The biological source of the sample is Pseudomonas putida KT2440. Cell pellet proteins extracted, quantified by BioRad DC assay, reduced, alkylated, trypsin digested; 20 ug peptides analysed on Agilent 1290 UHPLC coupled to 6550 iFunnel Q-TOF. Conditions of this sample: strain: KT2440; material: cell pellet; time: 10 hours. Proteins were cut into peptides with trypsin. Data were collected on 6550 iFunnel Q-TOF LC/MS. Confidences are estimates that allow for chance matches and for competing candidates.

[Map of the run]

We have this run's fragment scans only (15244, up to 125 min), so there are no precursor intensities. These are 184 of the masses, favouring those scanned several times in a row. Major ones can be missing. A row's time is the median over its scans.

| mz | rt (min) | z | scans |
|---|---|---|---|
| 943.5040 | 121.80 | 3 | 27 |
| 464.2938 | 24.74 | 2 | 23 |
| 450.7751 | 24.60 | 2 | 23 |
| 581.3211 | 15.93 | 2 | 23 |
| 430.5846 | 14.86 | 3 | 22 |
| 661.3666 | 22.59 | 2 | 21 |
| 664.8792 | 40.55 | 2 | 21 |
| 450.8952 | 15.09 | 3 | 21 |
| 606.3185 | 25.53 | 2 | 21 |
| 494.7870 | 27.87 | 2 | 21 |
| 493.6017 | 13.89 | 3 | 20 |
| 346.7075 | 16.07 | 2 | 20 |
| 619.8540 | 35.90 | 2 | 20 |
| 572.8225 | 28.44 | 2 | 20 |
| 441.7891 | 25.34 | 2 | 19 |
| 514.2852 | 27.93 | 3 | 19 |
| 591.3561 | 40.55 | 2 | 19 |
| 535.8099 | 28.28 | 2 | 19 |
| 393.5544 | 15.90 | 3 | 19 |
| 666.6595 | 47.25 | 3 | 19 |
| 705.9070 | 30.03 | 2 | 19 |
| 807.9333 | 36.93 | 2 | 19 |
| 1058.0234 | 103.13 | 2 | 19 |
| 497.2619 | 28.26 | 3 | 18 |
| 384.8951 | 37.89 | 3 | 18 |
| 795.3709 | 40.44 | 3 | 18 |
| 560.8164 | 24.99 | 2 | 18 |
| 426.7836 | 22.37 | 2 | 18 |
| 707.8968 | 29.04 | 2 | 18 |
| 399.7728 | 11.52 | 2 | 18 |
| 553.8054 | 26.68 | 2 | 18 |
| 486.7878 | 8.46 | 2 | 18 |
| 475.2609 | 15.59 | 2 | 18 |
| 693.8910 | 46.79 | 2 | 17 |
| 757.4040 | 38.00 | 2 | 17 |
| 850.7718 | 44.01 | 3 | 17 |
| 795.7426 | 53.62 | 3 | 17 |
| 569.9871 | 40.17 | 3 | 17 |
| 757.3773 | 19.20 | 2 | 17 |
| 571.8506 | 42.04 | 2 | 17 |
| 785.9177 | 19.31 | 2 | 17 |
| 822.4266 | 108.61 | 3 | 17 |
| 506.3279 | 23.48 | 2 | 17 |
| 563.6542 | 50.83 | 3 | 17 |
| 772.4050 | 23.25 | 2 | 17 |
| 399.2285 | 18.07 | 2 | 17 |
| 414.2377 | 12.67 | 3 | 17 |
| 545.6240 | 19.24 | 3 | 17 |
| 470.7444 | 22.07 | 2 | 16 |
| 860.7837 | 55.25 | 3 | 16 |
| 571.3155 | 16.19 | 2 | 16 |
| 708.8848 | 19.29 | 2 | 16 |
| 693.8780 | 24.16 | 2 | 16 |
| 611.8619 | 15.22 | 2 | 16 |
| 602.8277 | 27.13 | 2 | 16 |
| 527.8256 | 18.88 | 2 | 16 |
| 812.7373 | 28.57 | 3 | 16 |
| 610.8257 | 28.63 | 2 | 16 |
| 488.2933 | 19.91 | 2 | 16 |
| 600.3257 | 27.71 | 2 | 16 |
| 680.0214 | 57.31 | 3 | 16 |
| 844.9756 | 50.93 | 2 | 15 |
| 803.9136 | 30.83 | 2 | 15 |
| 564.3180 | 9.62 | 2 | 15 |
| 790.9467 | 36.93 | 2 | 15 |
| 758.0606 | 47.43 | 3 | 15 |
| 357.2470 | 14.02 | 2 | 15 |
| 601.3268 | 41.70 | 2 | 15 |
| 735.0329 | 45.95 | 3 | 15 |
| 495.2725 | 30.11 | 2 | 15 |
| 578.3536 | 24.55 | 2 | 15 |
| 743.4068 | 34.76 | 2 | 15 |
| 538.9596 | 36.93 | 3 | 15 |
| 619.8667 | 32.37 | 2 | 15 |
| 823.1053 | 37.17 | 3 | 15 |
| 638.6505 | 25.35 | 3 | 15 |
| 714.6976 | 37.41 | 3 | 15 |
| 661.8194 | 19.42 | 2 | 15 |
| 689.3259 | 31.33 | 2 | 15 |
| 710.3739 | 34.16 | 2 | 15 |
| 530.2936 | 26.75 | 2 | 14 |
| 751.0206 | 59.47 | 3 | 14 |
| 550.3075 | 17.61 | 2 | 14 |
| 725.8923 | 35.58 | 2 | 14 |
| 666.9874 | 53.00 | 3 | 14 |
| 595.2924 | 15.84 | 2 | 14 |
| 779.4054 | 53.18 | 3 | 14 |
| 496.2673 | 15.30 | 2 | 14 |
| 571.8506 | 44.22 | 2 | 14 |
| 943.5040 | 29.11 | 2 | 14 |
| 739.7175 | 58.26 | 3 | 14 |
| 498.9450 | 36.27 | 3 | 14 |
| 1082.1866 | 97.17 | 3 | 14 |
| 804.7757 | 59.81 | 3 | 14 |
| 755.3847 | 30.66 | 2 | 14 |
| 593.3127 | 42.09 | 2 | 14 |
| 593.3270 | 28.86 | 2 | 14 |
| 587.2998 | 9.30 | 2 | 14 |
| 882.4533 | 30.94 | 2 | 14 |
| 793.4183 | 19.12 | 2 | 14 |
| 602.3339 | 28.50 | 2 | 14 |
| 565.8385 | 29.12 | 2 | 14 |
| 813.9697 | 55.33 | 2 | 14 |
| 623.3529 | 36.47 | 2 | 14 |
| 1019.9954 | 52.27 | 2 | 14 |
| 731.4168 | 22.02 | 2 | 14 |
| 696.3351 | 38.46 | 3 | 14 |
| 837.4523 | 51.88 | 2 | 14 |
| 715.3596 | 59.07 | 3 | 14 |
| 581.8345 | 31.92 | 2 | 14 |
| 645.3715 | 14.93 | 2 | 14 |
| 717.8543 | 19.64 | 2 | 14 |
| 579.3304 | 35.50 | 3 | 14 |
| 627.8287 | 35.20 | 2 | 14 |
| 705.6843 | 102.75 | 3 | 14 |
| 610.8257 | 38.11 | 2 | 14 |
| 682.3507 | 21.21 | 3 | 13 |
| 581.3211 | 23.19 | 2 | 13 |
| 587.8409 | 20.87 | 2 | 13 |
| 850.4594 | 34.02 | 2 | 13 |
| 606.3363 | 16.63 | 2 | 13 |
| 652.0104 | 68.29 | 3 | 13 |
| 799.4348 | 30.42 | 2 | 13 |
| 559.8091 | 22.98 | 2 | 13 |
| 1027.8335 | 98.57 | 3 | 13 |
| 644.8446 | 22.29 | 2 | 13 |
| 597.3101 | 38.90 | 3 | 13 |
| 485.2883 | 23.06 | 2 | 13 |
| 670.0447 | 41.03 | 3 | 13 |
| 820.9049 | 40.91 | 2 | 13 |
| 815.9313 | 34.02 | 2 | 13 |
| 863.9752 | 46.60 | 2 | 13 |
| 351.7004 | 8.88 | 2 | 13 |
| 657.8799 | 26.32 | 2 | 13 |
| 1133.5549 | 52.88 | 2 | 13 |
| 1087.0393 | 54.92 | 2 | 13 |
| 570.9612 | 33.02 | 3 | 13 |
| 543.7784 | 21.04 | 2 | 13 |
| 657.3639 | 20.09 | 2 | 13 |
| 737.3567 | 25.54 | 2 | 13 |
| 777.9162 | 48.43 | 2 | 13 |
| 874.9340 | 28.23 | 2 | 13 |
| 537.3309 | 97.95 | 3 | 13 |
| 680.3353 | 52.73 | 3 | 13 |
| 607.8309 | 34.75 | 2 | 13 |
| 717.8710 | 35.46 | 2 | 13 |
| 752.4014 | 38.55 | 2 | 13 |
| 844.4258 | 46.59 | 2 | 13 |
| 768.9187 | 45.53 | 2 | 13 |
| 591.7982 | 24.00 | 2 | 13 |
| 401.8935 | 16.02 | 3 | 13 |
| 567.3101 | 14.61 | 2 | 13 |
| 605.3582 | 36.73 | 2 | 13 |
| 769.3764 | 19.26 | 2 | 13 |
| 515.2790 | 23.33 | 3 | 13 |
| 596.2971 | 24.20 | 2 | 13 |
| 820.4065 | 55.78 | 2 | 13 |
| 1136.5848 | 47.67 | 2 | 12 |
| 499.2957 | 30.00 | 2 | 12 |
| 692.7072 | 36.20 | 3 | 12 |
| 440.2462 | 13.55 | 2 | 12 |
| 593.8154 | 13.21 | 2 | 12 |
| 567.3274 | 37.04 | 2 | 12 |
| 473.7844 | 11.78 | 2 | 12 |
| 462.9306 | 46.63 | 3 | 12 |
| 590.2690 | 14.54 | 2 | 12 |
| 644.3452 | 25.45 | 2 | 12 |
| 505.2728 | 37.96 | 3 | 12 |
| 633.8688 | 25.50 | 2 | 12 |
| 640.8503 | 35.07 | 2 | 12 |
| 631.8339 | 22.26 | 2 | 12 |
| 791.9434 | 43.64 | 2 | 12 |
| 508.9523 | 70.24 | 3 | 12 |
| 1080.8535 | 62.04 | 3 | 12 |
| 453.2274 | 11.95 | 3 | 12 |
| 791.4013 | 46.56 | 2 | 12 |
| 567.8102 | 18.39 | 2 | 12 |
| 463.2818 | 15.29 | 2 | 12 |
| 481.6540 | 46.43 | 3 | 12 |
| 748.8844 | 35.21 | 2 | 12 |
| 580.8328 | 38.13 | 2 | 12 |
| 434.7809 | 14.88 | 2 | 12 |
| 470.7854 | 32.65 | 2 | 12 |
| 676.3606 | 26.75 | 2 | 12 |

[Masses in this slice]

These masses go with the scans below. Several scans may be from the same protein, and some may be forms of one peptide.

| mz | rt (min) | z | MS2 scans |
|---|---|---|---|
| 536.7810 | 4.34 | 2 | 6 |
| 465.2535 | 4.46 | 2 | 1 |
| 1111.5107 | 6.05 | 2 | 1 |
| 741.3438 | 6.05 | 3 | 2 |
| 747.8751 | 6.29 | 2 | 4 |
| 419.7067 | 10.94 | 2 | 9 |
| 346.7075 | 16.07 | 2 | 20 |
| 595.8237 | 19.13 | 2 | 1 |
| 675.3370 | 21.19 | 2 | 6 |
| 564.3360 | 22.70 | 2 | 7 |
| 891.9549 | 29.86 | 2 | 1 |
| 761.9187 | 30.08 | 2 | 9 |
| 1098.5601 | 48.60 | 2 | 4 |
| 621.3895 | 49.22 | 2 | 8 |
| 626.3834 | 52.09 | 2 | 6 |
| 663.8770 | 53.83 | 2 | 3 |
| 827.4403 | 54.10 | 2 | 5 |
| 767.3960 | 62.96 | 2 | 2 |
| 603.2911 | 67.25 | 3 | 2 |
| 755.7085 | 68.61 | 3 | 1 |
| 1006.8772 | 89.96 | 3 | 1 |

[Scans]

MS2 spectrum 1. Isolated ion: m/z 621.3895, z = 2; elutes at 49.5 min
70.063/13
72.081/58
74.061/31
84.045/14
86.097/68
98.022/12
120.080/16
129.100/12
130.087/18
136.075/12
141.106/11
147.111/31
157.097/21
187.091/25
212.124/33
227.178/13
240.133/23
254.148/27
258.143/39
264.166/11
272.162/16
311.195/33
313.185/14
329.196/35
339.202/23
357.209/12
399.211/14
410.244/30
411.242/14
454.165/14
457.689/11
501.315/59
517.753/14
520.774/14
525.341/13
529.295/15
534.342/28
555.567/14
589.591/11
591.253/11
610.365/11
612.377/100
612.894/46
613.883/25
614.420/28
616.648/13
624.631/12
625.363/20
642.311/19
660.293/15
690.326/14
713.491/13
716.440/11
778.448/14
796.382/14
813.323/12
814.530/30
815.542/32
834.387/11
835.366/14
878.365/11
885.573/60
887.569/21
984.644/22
Candidate peptides:
* VGTVATVLQLLK (prob. 99%)
Source protein: Lon protease (lon-II, Q88KI8)
Interpreted peaks: 612.38 = parent-H2O++, 86.10 = immonium L/I, 885.57 = y8, 72.08 = immonium V, 258.14 = b3, 74.06 = immonium T, 147.11 = y1, 814.53 = y7, 410.24 = b5-H2O, 614.42 = y5, 534.34 = y10-H2O++, 240.13 = b3-H2O, 339.20 = b4-H2O, 984.64 = y9, 157.10 = b2, 130.09 = y1-NH3, 529.30 = b6, 84.05 = immonium Q-NH3, 713.49 = y6, 357.21 = b4, 129.10 = a2, 610.37 = b7-H2O

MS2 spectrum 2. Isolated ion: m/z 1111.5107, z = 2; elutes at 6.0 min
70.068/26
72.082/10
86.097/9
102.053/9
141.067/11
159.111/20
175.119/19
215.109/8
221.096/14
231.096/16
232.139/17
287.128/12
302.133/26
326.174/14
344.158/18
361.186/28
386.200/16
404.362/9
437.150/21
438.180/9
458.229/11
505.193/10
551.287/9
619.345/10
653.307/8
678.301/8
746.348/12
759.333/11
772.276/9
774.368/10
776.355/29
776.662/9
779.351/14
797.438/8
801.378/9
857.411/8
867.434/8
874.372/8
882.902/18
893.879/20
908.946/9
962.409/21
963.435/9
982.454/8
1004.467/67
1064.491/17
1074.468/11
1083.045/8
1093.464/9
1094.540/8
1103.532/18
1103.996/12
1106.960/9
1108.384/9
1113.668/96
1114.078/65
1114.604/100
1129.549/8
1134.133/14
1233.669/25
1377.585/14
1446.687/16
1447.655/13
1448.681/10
Candidate peptides:
* VDSVGYGETRPVADNATEEGR (prob. 99%)
Source protein: Outer membrane porin F (oprF, Q88L46)
Interpreted peaks: 1004.47 = y19++, 776.36 = y7, 361.19 = y3, 302.13 = b3, 70.07 = immonium P, 962.41 = y9, 175.12 = y1, 882.90 = y16++, 344.16 = y3-NH3, 232.14 = y2, 1064.49 = b10, 1446.69 = b14, 458.23 = b5, 759.33 = y7-NH3, 72.08 = immonium V, 102.05 = immonium E, 801.38 = y15++, 678.30 = b7

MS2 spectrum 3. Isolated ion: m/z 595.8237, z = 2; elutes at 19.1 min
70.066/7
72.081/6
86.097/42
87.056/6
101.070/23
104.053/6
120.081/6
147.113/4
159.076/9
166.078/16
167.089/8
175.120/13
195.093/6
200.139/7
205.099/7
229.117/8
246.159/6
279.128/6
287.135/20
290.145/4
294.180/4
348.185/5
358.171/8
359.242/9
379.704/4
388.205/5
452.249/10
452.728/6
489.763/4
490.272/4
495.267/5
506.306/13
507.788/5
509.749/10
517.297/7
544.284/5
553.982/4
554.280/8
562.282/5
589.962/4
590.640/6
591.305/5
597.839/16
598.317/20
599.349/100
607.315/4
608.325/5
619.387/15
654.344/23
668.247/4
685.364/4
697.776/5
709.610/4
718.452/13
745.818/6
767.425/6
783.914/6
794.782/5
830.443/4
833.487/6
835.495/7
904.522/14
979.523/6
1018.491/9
Candidate peptides:
* TGQADVIFLAR (prob. 99%)
Source protein: Xenobiotic reductase (PP_1478, Q88MU0)
Interpreted peaks: 86.10 = immonium L/I, 101.07 = immonium Q, 287.14 = b3, 619.39 = y5, 904.52 = y8, 175.12 = y1, 718.45 = y6, 506.31 = y4, 359.24 = y3, 159.08 = b2, 358.17 = b4, 246.16 = y2, 120.08 = immonium F, 833.49 = y7, 72.08 = immonium V, 507.79 = y9-H2O++, 685.36 = b7

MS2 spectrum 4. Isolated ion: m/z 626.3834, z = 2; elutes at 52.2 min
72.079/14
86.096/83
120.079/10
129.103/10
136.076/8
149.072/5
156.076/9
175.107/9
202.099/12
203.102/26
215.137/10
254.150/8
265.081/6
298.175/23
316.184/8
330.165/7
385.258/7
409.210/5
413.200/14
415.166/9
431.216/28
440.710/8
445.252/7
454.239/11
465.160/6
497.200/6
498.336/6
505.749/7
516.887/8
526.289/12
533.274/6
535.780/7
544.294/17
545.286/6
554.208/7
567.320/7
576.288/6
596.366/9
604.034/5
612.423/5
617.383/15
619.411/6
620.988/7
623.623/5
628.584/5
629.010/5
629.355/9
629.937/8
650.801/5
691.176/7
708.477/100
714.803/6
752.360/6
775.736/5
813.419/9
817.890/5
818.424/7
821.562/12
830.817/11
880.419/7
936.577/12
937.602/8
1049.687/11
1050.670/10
Candidate peptides:
* TTLDLPLLPLR (prob. 99%)
Source protein: Lon protease (lon-II, Q88KI8)
Interpreted peaks: 708.48 = y6, 86.10 = immonium L/I, 431.22 = b4, 203.10 = b2, 298.18 = b3-H2O, 544.29 = b5, 617.38 = parent-H2O++, 413.20 = b4-H2O, 936.58 = y8, 821.56 = y7, 526.29 = b5-H2O, 1049.69 = y9, 215.14 = internal TL, 175.11 = a2, 316.18 = b3, 385.26 = y3, 330.17 = internal TLD, 498.34 = y4

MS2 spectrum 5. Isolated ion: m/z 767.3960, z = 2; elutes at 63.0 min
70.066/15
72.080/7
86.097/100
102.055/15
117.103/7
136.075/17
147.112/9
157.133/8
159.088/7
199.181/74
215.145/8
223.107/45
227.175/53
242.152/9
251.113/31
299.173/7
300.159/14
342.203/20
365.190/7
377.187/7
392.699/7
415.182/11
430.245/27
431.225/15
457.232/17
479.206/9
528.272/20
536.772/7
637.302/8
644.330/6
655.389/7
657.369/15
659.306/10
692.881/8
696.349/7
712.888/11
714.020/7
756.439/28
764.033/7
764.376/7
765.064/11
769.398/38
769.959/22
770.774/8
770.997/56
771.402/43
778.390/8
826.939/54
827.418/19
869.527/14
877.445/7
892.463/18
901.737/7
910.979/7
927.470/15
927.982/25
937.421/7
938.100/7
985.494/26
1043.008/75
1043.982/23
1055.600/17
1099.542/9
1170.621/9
Candidate peptides:
* SYLDWLVQVPWK (prob. 60%)
* SYIDWLVQVPWK (prob. 30%)
Source protein: Lon protease (lon-II, Q88KI8)
Interpreted peaks, taking the likeliest candidate: 86.10 = immonium L/I, 223.11 = a2, 756.44 = y6, 430.25 = y3, 1055.60 = y8, 136.08 = immonium Y, 657.37 = y5, 70.07 = immonium P, 869.53 = y7, 1170.62 = y9, 479.21 = b4, 147.11 = y1, 72.08 = immonium V, 877.45 = b7

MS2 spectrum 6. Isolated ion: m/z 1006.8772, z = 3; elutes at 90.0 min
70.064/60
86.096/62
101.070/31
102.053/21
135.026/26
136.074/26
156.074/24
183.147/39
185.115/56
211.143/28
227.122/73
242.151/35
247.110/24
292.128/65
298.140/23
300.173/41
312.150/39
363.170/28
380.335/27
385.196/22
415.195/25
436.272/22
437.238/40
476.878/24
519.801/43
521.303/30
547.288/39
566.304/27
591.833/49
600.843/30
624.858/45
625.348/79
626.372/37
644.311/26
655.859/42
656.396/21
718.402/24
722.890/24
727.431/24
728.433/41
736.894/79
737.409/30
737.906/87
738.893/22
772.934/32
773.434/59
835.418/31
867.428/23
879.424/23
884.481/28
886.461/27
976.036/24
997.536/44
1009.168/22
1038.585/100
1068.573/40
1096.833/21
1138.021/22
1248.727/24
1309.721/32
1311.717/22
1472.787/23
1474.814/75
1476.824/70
Candidate peptides:
* WIDEVLQIALQYAPEPLPDVAPEIVAK picked at isotope +1 (prob. 90%)
Source protein: Lon protease (lon-II, Q88KI8)
Interpreted peaks: 1038.59 = y10, 737.91 = y14++, 1474.81 = y14, 86.10 = immonium L/I, 70.06 = immonium P, 773.43 = y15++, 624.86 = y12++, 997.54 = b8, 519.80 = y10++, 728.43 = y7 isotope, 300.17 = b2, 1068.57 = b9, 437.24 = internal PEPL, 1309.72 = b11, 101.07 = immonium Q, 136.07 = immonium Y, 415.20 = b3, 727.43 = y7, 1248.73 = y12, 298.14 = internal APE, 1472.79 = b12, 867.43 = b7-NH3, 656.40 = y6

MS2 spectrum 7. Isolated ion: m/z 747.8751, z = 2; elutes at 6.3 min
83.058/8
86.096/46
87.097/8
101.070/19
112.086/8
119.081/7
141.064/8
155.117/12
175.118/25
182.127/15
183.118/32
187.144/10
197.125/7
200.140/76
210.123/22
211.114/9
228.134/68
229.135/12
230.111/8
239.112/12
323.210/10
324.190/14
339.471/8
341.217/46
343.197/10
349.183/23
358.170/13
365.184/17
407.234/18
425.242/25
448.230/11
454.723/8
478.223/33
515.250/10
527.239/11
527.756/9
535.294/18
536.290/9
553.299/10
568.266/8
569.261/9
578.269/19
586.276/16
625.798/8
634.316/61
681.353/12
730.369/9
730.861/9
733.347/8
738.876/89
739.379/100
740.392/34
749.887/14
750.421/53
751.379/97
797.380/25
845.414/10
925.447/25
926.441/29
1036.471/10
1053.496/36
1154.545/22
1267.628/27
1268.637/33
Candidate peptides:
* QVLTQQYGVESSR (prob. 99%)
Source protein: Outer membrane porin F (oprF, Q88L46)
Interpreted peaks: 739.38 = parent-H2O++ isotope, 738.88 = parent-H2O++, 200.14 = a2, 228.13 = b2, 634.32 = y6, 86.10 = immonium L/I, 341.22 = b3, 1053.50 = y9, 478.22 = y4, 1268.64 = y11 isotope, 1267.63 = y11, 425.24 = b4-NH3, 797.38 = y7, 175.12 = y1, 349.18 = y3, 210.12 = b2-H2O, 1154.55 = y10, 101.07 = a1, 324.19 = b3-NH3, 358.17 = internal TQQ, 681.35 = b6-NH3, 1036.47 = y9-NH3, 323.21 = b3-H2O, 343.20 = internal LTQ, 553.30 = b5-NH3, 569.26 = y10-NH3++, 625.80 = y11-NH3++, 112.09 = immonium R-NH3

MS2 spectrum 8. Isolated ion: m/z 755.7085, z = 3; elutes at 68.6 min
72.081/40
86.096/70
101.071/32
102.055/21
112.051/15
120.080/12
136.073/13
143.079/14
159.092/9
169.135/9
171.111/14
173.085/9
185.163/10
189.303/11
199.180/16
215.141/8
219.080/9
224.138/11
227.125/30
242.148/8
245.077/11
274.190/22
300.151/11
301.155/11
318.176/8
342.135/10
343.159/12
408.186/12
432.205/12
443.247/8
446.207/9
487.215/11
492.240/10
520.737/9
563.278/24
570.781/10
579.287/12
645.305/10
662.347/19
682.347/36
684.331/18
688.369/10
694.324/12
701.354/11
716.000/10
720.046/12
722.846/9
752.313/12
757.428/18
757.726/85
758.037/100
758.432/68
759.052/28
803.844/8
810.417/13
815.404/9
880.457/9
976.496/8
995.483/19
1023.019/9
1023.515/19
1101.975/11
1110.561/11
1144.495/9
Candidate peptides:
* ELSKDEIQDVIDAFVASTER (prob. 90%)
Source protein: Xenobiotic reductase (PP_1478, Q88MU0)
Interpreted peaks: 86.10 = immonium L/I, 72.08 = immonium V, 101.07 = immonium Q, 563.28 = y5, 102.06 = a1, 995.48 = y9, 662.35 = y6, 579.29 = b10++, 343.16 = b6-NH3++, 120.08 = immonium F, 570.78 = b10-NH3++, 492.24 = y4, 815.40 = b7, 880.46 = y8, 215.14 = a2

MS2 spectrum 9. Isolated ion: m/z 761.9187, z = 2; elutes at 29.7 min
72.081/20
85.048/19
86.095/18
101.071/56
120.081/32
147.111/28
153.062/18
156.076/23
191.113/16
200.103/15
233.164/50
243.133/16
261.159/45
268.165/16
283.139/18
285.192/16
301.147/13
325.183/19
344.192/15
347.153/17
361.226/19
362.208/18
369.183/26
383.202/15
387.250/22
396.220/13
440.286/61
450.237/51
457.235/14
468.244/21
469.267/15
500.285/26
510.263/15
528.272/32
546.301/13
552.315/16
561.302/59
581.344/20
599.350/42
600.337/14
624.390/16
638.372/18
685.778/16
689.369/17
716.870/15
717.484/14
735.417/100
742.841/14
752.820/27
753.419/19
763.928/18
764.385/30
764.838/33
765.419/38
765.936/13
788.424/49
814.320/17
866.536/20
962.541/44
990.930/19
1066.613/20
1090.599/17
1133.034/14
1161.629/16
Candidate peptides:
* FITAQGAVPGIQLAH (prob. 99%)
Source protein: Xenobiotic reductase (PP_1478, Q88MU0)
Interpreted peaks: 735.42 = y7, 561.30 = b5, 101.07 = immonium Q, 233.16 = a2, 788.42 = b8, 261.16 = b2, 962.54 = y10, 120.08 = immonium F, 156.08 = y1, 581.34 = y5, 72.08 = immonium V, 753.42 = parent-NH3++, 362.21 = b3, 86.10 = immonium L/I, 638.37 = y6, 689.37 = b7, 1090.60 = y11, 268.17 = internal AVP, 1161.63 = y12, 344.19 = b3-H2O

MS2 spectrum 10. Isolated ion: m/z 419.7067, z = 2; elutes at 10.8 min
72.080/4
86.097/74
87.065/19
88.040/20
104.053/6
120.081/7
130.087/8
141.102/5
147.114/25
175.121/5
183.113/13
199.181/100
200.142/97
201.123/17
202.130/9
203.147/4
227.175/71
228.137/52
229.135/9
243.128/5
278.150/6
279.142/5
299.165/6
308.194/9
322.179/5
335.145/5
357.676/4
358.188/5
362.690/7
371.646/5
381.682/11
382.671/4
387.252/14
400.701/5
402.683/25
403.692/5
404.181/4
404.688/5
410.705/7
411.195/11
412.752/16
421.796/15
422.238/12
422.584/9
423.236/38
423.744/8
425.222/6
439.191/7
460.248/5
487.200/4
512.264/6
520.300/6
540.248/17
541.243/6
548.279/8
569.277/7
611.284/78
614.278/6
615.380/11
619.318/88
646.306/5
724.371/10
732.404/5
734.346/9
Candidate peptides:
* NLADFMK (prob. 99%)
Source protein: Outer membrane porin F (oprF, Q88L46)
Interpreted peaks: 200.14 = a2, 611.28 = y5, 86.10 = immonium L/I, 228.14 = b2, 147.11 = y1, 88.04 = immonium D, 540.25 = y4, 411.20 = parent-NH3++, 724.37 = y6, 130.09 = y1-NH3, 362.69 = y6++, 410.71 = parent-H2O++, 120.08 = immonium F, 104.05 = immonium M, 278.15 = y2, 425.22 = y3

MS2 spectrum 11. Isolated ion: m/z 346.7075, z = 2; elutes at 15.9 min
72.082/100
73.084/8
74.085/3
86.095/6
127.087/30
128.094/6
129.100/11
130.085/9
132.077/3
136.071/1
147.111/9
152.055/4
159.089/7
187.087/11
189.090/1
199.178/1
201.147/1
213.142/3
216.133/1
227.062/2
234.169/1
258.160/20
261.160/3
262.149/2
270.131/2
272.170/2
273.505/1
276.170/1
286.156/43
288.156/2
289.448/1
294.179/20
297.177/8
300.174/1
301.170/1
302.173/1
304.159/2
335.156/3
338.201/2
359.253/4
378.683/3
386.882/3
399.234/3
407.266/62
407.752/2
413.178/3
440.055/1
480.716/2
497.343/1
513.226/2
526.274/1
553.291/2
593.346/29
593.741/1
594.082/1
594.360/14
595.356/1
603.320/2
Candidate peptides: none found

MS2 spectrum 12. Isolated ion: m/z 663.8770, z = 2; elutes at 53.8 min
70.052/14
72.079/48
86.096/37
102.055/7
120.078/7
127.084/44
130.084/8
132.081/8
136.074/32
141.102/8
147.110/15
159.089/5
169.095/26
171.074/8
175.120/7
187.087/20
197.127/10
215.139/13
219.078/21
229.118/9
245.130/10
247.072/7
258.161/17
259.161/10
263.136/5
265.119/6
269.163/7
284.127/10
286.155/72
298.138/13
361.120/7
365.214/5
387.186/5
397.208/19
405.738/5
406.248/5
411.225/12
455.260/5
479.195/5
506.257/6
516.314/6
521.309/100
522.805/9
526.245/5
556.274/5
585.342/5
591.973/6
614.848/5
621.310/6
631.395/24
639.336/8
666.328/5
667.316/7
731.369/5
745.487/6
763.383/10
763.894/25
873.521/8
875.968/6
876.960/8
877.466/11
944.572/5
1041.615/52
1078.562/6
Candidate peptides:
* VWPAELPLFVR (prob. 99%)
Source protein: Xenobiotic reductase (PP_1478, Q88MU0)
Interpreted peaks: 521.31 = y9++, 286.16 = b2, 1041.62 = y9, 72.08 = immonium V, 86.10 = immonium L/I, 631.40 = y5, 258.16 = a2, 411.23 = internal PAEL, 873.52 = y7, 102.06 = immonium E, 175.12 = y1, 120.08 = immonium F, 159.09 = immonium W, 944.57 = y8

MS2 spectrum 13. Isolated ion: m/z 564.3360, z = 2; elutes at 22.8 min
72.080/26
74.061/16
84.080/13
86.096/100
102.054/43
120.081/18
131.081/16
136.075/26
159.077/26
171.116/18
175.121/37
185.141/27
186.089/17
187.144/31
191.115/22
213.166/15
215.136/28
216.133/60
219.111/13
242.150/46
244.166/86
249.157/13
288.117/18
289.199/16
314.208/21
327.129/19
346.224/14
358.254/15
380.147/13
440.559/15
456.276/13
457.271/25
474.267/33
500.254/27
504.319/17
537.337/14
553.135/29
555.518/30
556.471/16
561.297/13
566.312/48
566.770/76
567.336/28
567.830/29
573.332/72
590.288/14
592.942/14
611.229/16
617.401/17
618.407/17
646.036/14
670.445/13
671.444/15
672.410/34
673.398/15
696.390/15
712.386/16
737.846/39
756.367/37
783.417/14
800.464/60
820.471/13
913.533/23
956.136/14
Candidate peptides:
* LTLQVVEAVR (prob. 99%)
Source protein: Xenobiotic reductase (PP_1478, Q88MU0)
Interpreted peaks: 86.10 = immonium L/I, 573.33 = y5, 800.46 = y7, 102.05 = immonium E, 175.12 = y1, 672.41 = y6, 474.27 = y4, 187.14 = a2, 215.14 = b2, 72.08 = immonium V, 457.27 = y8++, 913.53 = y8, 74.06 = immonium T, 783.42 = y7-NH3, 537.34 = b5-H2O, 456.28 = b4

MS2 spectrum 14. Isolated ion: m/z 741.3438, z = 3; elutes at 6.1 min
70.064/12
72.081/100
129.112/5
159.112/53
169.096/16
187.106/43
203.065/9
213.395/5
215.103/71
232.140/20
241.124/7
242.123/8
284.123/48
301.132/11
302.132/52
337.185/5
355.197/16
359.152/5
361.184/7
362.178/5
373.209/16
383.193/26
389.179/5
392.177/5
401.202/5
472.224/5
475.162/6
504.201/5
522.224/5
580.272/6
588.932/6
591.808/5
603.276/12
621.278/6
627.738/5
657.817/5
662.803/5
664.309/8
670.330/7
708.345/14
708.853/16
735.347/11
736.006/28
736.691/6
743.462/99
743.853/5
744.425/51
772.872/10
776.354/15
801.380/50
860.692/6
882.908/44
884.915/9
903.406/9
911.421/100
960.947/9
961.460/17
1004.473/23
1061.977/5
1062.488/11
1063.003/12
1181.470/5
Same neutral mass as scan 2, at another charge and at about the same time. Shared peaks include scan 2's b3, y2, y3, y7, y15++, y16++ and y19++.
Candidate peptides:
* VDSVGYGETRPVADNATEEGR (prob. 99%)
Source protein: Outer membrane porin F (oprF, Q88L46)
Interpreted peaks: 911.42 = y17++, 72.08 = immonium V, 215.10 = b2, 302.13 = b3, 801.38 = y15++, 284.12 = b3-H2O, 882.91 = y16++, 187.11 = a2, 383.19 = b4-H2O, 1004.47 = y19++, 232.14 = y2, 708.85 = y13++ isotope, 373.21 = a4, 776.35 = y7, 708.35 = y13++, 603.28 = b6-H2O, 70.06 = immonium P, 735.35 = parent-H2O+++, 1062.49 = y20++ isotope, 772.87 = y14++, 203.07 = internal DS, 960.95 = y18++, 361.18 = y3, 621.28 = b6, 401.20 = b4, 1061.98 = y20++, 657.82 = y12++, 129.11 = immonium R

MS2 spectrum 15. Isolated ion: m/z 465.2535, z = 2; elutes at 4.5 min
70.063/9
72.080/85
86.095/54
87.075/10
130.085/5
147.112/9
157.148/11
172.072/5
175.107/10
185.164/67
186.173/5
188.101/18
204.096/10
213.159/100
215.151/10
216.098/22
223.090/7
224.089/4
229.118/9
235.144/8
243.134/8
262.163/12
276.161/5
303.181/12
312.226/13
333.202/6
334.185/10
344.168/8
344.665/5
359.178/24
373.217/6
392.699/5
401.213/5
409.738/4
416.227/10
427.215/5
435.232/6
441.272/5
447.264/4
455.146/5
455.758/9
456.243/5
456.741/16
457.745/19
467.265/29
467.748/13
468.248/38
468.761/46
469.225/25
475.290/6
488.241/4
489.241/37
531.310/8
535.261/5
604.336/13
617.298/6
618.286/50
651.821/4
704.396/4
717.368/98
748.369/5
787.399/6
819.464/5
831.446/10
Candidate peptides:
* VLVEGEQR (prob. 90%)
Source protein: Lon protease (lon-II, Q88KI8)
Interpreted peaks: 213.16 = b2, 72.08 = immonium V, 185.16 = a2, 86.10 = immonium L/I, 618.29 = y5, 489.24 = y4, 359.18 = y6++, 456.74 = parent-NH3++, 312.23 = b3, 303.18 = y2, 229.12 = internal VE, 441.27 = b4, 456.24 = parent-H2O++

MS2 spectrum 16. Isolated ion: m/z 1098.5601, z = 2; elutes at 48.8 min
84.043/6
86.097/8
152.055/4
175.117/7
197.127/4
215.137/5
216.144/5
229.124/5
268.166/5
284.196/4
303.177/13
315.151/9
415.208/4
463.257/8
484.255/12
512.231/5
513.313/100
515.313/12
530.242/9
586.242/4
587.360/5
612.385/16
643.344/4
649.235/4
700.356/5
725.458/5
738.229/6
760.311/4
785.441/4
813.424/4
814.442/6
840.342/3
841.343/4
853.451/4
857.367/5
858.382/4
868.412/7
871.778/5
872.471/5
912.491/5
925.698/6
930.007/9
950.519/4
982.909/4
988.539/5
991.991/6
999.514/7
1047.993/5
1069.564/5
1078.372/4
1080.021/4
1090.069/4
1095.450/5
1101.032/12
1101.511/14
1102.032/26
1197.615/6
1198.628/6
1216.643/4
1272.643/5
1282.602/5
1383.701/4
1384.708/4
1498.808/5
Candidate peptides:
* ITAEDLGLWNDDQIVPLQR (prob. 99%)
Source protein: Xenobiotic reductase (PP_1478, Q88MU0)
Interpreted peaks: 513.31 = y4, 612.39 = y5, 303.18 = y2, 530.24 = b5, 86.10 = immonium L/I, 999.51 = b9, 175.12 = y1, 1198.63 = y10 isotope, 1197.62 = y10, 84.04 = immonium E-H2O, 725.46 = y6, 512.23 = b5-H2O, 268.17 = b3-H2O, 215.14 = b2, 700.36 = b7, 1384.71 = y11 isotope, 284.20 = internal LGL, 197.13 = b2-H2O, 1090.07 = parent-NH3++, 785.44 = a8, 1383.70 = y11, 813.42 = b8

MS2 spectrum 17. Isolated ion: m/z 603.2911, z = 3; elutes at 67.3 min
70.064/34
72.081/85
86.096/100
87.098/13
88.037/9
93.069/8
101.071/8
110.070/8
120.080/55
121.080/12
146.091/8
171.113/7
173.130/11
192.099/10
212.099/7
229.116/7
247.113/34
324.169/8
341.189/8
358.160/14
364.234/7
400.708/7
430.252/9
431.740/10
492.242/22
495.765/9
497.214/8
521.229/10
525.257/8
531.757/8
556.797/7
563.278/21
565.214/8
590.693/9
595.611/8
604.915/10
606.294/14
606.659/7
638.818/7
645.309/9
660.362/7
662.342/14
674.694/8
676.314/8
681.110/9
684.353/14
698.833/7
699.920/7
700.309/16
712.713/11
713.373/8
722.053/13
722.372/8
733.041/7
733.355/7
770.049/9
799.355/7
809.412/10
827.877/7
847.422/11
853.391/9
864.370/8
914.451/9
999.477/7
Relative to scan 8, this peptide measures about 457.25 Da lighter. Recurring here: scan 8's y4, y5 and y6. Moved by the same mass: that scan's b7 to 358.16 (b3 here).
Candidate peptides:
* DEIQDVIDAFVASTER (prob. 90%)
Source protein: Xenobiotic reductase (PP_1478, Q88MU0)
Interpreted peaks: 86.10 = immonium L/I, 72.08 = immonium V, 120.08 = immonium F, 492.24 = y4, 563.28 = y5, 700.31 = b6, 662.34 = y6, 358.16 = b3, 87.10 = immonium L/I isotope, 809.41 = y7, 645.31 = y6-NH3, 101.07 = immonium Q, 999.48 = b9, 229.12 = internal ID, 171.11 = internal VA

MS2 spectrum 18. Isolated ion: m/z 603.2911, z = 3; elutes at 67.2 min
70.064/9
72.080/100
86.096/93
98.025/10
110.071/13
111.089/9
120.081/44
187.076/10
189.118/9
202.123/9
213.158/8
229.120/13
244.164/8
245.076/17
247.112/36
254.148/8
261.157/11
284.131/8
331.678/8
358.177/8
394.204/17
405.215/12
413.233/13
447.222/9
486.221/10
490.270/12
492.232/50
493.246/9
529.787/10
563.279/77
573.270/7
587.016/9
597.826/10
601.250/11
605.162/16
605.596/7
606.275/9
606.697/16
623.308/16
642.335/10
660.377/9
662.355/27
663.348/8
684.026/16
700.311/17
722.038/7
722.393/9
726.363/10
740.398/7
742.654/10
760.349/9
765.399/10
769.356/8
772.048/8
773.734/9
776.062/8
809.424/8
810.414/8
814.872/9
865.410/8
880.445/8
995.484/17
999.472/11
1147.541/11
Same precursor as scan 17 and at about the same time. The peaks in common include that scan's b6, b9, y4, y5, y6 and y7.
Candidate peptides:
* DEIQDVIDAFVASTER (prob. 99%)
Source protein: Xenobiotic reductase (PP_1478, Q88MU0)
Interpreted peaks: 72.08 = immonium V, 86.10 = immonium L/I, 563.28 = y5, 492.23 = y4, 120.08 = immonium F, 662.36 = y6, 245.08 = b2, 700.31 = b6, 995.48 = y9, 229.12 = internal ID, 405.22 = y3, 601.25 = b5, 999.47 = b9, 486.22 = b4, 447.22 = internal IDAF, 880.45 = y8, 331.68 = y6++, 213.16 = internal VI, 809.42 = y7

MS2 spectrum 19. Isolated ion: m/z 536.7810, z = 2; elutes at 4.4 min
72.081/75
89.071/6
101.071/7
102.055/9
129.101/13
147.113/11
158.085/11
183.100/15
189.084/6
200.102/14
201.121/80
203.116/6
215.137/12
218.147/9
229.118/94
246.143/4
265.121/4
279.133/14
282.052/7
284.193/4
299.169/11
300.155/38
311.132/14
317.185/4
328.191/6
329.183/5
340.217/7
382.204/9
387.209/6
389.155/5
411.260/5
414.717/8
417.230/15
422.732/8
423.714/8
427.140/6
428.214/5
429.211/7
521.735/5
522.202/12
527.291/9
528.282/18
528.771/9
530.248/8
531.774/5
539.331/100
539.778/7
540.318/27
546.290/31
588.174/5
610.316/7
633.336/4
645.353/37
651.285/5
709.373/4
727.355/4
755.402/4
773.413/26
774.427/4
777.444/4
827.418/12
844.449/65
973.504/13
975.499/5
Candidate peptides:
* VEAQVEAQAK (prob. 99%)
Source protein: Outer membrane porin F (oprF, Q88L46)
Interpreted peaks: 229.12 = b2, 201.12 = a2, 72.08 = immonium V, 844.45 = y8, 300.16 = b3, 645.35 = y6, 546.29 = y5, 773.41 = y7, 528.28 = parent-NH3++, 200.10 = internal AQ, 129.10 = y1-H2O, 973.50 = y9, 827.42 = y8-NH3, 299.17 = internal AQV, 147.11 = y1, 218.15 = y2, 102.06 = immonium E, 527.29 = b5, 422.73 = y8++, 101.07 = immonium Q, 387.21 = y7++, 329.18 = y3-NH3, 428.21 = b4, 755.40 = y7-H2O, 727.36 = b7

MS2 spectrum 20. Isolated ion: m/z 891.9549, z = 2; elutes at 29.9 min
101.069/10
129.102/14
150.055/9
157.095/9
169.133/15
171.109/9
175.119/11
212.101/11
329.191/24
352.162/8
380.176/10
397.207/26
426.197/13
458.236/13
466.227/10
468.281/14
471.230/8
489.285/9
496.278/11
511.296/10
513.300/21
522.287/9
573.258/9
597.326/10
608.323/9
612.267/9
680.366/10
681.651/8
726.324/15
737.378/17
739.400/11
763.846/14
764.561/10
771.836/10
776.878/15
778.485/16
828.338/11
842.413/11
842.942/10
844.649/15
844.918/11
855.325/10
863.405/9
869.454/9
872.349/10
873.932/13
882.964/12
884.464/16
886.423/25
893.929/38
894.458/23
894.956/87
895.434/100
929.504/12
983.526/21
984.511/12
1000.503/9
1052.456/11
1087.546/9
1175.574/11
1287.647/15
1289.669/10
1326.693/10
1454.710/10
Candidate peptides:
* VPAEVLSSLNSIDEPGR (prob. 99%)
Source protein: Lon protease (lon-II, Q88KI8)
Interpreted peaks: 397.21 = b4, 329.19 = y3, 1287.65 = y12, 169.13 = a2, 468.28 = a5, 458.24 = y4, 882.96 = parent-H2O++, 175.12 = y1, 496.28 = b5, 1454.71 = b14, 1000.50 = y9, 573.26 = y5, 1087.55 = y10

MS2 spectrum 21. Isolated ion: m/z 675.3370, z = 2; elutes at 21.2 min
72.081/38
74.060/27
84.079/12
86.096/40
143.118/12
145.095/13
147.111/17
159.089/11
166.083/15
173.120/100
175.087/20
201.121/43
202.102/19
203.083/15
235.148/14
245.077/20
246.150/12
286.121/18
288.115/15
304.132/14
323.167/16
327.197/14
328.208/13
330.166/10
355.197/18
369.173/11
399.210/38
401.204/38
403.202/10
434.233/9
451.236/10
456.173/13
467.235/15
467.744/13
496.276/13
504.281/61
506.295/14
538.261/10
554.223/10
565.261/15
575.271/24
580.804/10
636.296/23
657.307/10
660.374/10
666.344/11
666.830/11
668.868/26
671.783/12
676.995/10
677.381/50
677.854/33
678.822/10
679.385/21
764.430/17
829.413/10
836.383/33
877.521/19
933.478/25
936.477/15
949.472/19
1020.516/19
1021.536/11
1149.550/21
Candidate peptides:
* SIEALEAAMTGEK (prob. 90%)
Source protein: Lon protease (lon-II, Q88KI8)
Interpreted peaks: 201.12 = b2, 86.10 = immonium L/I, 401.20 = b4, 836.38 = y8, 74.06 = immonium T, 575.27 = y11++, 636.30 = y6, 1149.55 = y11, 1020.52 = y10, 949.47 = y9, 286.12 = internal AMT-H2O, 147.11 = y1, 565.26 = y5, 304.13 = internal AMT, 496.28 = b5-H2O, 84.08 = immonium K-NH3, 666.83 = parent-NH3++, 330.17 = b3, 434.23 = y4

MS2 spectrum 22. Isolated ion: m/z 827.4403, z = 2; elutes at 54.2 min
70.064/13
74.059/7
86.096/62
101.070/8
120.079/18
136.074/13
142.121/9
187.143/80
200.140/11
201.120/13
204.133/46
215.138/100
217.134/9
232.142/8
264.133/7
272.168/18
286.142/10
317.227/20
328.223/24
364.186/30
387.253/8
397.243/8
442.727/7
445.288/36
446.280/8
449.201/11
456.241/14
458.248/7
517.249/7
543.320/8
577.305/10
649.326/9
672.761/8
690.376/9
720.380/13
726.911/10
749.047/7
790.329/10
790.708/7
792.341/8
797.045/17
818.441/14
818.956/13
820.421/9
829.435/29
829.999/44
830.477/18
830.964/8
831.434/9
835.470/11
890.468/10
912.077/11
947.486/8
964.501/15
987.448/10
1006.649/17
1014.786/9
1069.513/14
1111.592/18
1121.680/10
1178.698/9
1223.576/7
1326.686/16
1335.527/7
Candidate peptides:
* TLLSQFEQYVQLGK (prob. 99%)
Source protein: Lon protease (lon-II, Q88KI8)
Interpreted peaks: 215.14 = b2, 187.14 = a2, 86.10 = immonium L/I, 204.13 = y2, 328.22 = b3, 120.08 = immonium F, 1111.59 = y9, 1326.69 = y11, 964.50 = y8, 818.44 = parent-H2O++, 136.07 = immonium Y, 720.38 = y12++, 835.47 = y7, 690.38 = b6, 397.24 = b4-H2O, 947.49 = b8, 101.07 = immonium Q, 543.32 = b5, 74.06 = a1

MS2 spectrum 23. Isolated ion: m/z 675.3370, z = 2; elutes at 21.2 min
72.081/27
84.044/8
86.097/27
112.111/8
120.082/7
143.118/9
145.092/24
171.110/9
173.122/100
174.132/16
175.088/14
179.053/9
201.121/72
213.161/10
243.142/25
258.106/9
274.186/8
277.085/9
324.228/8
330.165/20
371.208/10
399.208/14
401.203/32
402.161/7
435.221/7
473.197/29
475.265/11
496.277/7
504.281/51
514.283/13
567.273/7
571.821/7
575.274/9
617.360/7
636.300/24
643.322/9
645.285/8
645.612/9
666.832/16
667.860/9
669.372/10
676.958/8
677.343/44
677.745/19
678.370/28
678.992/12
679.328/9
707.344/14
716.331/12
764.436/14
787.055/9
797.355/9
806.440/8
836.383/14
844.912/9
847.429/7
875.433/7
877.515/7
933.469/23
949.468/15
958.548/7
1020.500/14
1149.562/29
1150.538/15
The same precursor as scan 21 and at about the same time. Recurring here: that scan's b3, b4, y6, y8, y9, y10, y11 and y11++.
Candidate peptides:
* SIEALEAAMTGEK (prob. 90%)
Source protein: Lon protease (lon-II, Q88KI8)
Interpreted peaks: 201.12 = b2, 401.20 = b4, 1149.56 = y11, 86.10 = immonium L/I, 636.30 = y6, 330.17 = b3, 666.83 = parent-NH3++, 949.47 = y9, 1020.50 = y10, 707.34 = y7, 836.38 = y8, 514.28 = b5, 643.32 = b6, 575.27 = y11++, 84.04 = immonium E-H2O, 496.28 = b5-H2O

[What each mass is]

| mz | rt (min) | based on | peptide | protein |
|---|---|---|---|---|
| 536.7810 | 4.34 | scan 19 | VEAQVEAQAK | oprF |
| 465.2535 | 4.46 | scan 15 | VLVEGEQR | lon-II |
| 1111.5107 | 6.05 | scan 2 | VDSVGYGETRPVADNATEEGR | oprF |
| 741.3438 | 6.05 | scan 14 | VDSVGYGETRPVADNATEEGR | oprF |
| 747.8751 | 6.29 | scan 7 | QVLTQQYGVESSR | oprF |
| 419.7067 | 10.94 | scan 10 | NLADFMK | oprF |
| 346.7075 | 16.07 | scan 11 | not assigned | - |
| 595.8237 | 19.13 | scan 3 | TGQADVIFLAR | Xenobiotic reductase (Q88MU0) |
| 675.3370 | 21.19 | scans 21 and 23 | SIEALEAAMTGEK | lon-II |
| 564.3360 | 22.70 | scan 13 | LTLQVVEAVR | Xenobiotic reductase (Q88MU0) |
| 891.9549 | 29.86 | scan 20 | VPAEVLSSLNSIDEPGR | lon-II |
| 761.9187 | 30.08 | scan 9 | FITAQGAVPGIQLAH | Xenobiotic reductase (Q88MU0) |
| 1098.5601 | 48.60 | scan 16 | ITAEDLGLWNDDQIVPLQR | Xenobiotic reductase (Q88MU0) |
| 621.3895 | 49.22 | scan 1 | VGTVATVLQLLK | lon-II |
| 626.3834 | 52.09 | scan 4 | TTLDLPLLPLR | lon-II |
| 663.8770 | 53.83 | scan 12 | VWPAELPLFVR | Xenobiotic reductase (Q88MU0) |
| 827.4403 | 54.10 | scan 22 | TLLSQFEQYVQLGK | lon-II |
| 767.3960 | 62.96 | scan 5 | SYLDWLVQVPWK (I or L uncertain) | lon-II |
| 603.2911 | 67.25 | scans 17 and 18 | DEIQDVIDAFVASTER | Xenobiotic reductase (Q88MU0) |
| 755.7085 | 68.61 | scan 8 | ELSKDEIQDVIDAFVASTER | Xenobiotic reductase (Q88MU0) |
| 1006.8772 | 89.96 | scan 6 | WIDEVLQIALQYAPEPLPDVAPEIVAK picked at isotope +1 | lon-II |

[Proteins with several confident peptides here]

- Scans 1, 4, 5, 6, 15, 20, 21, 22 and 23: 8 peptides of Lon protease (lon-II, Q88KI8). These scans cover residues 3-13, 32-44, 67-78, 86-93, 129-142, 144-160, 289-300 and 757-783 of its 798 residues.
- Scans 2, 7, 10, 14 and 19: 4 peptides of Outer membrane porin F (oprF, Q88L46). These scans cover residues 255-261, 296-329 and 335-344 of its 344 residues.
- Scans 3, 8, 9, 12, 13, 16, 17 and 18: 7 peptides of Xenobiotic reductase (PP_1478, Q88MU0). These scans cover residues 66-84, 88-102, 146-165, 209-218, 220-230 and 314-324 of its 368 residues.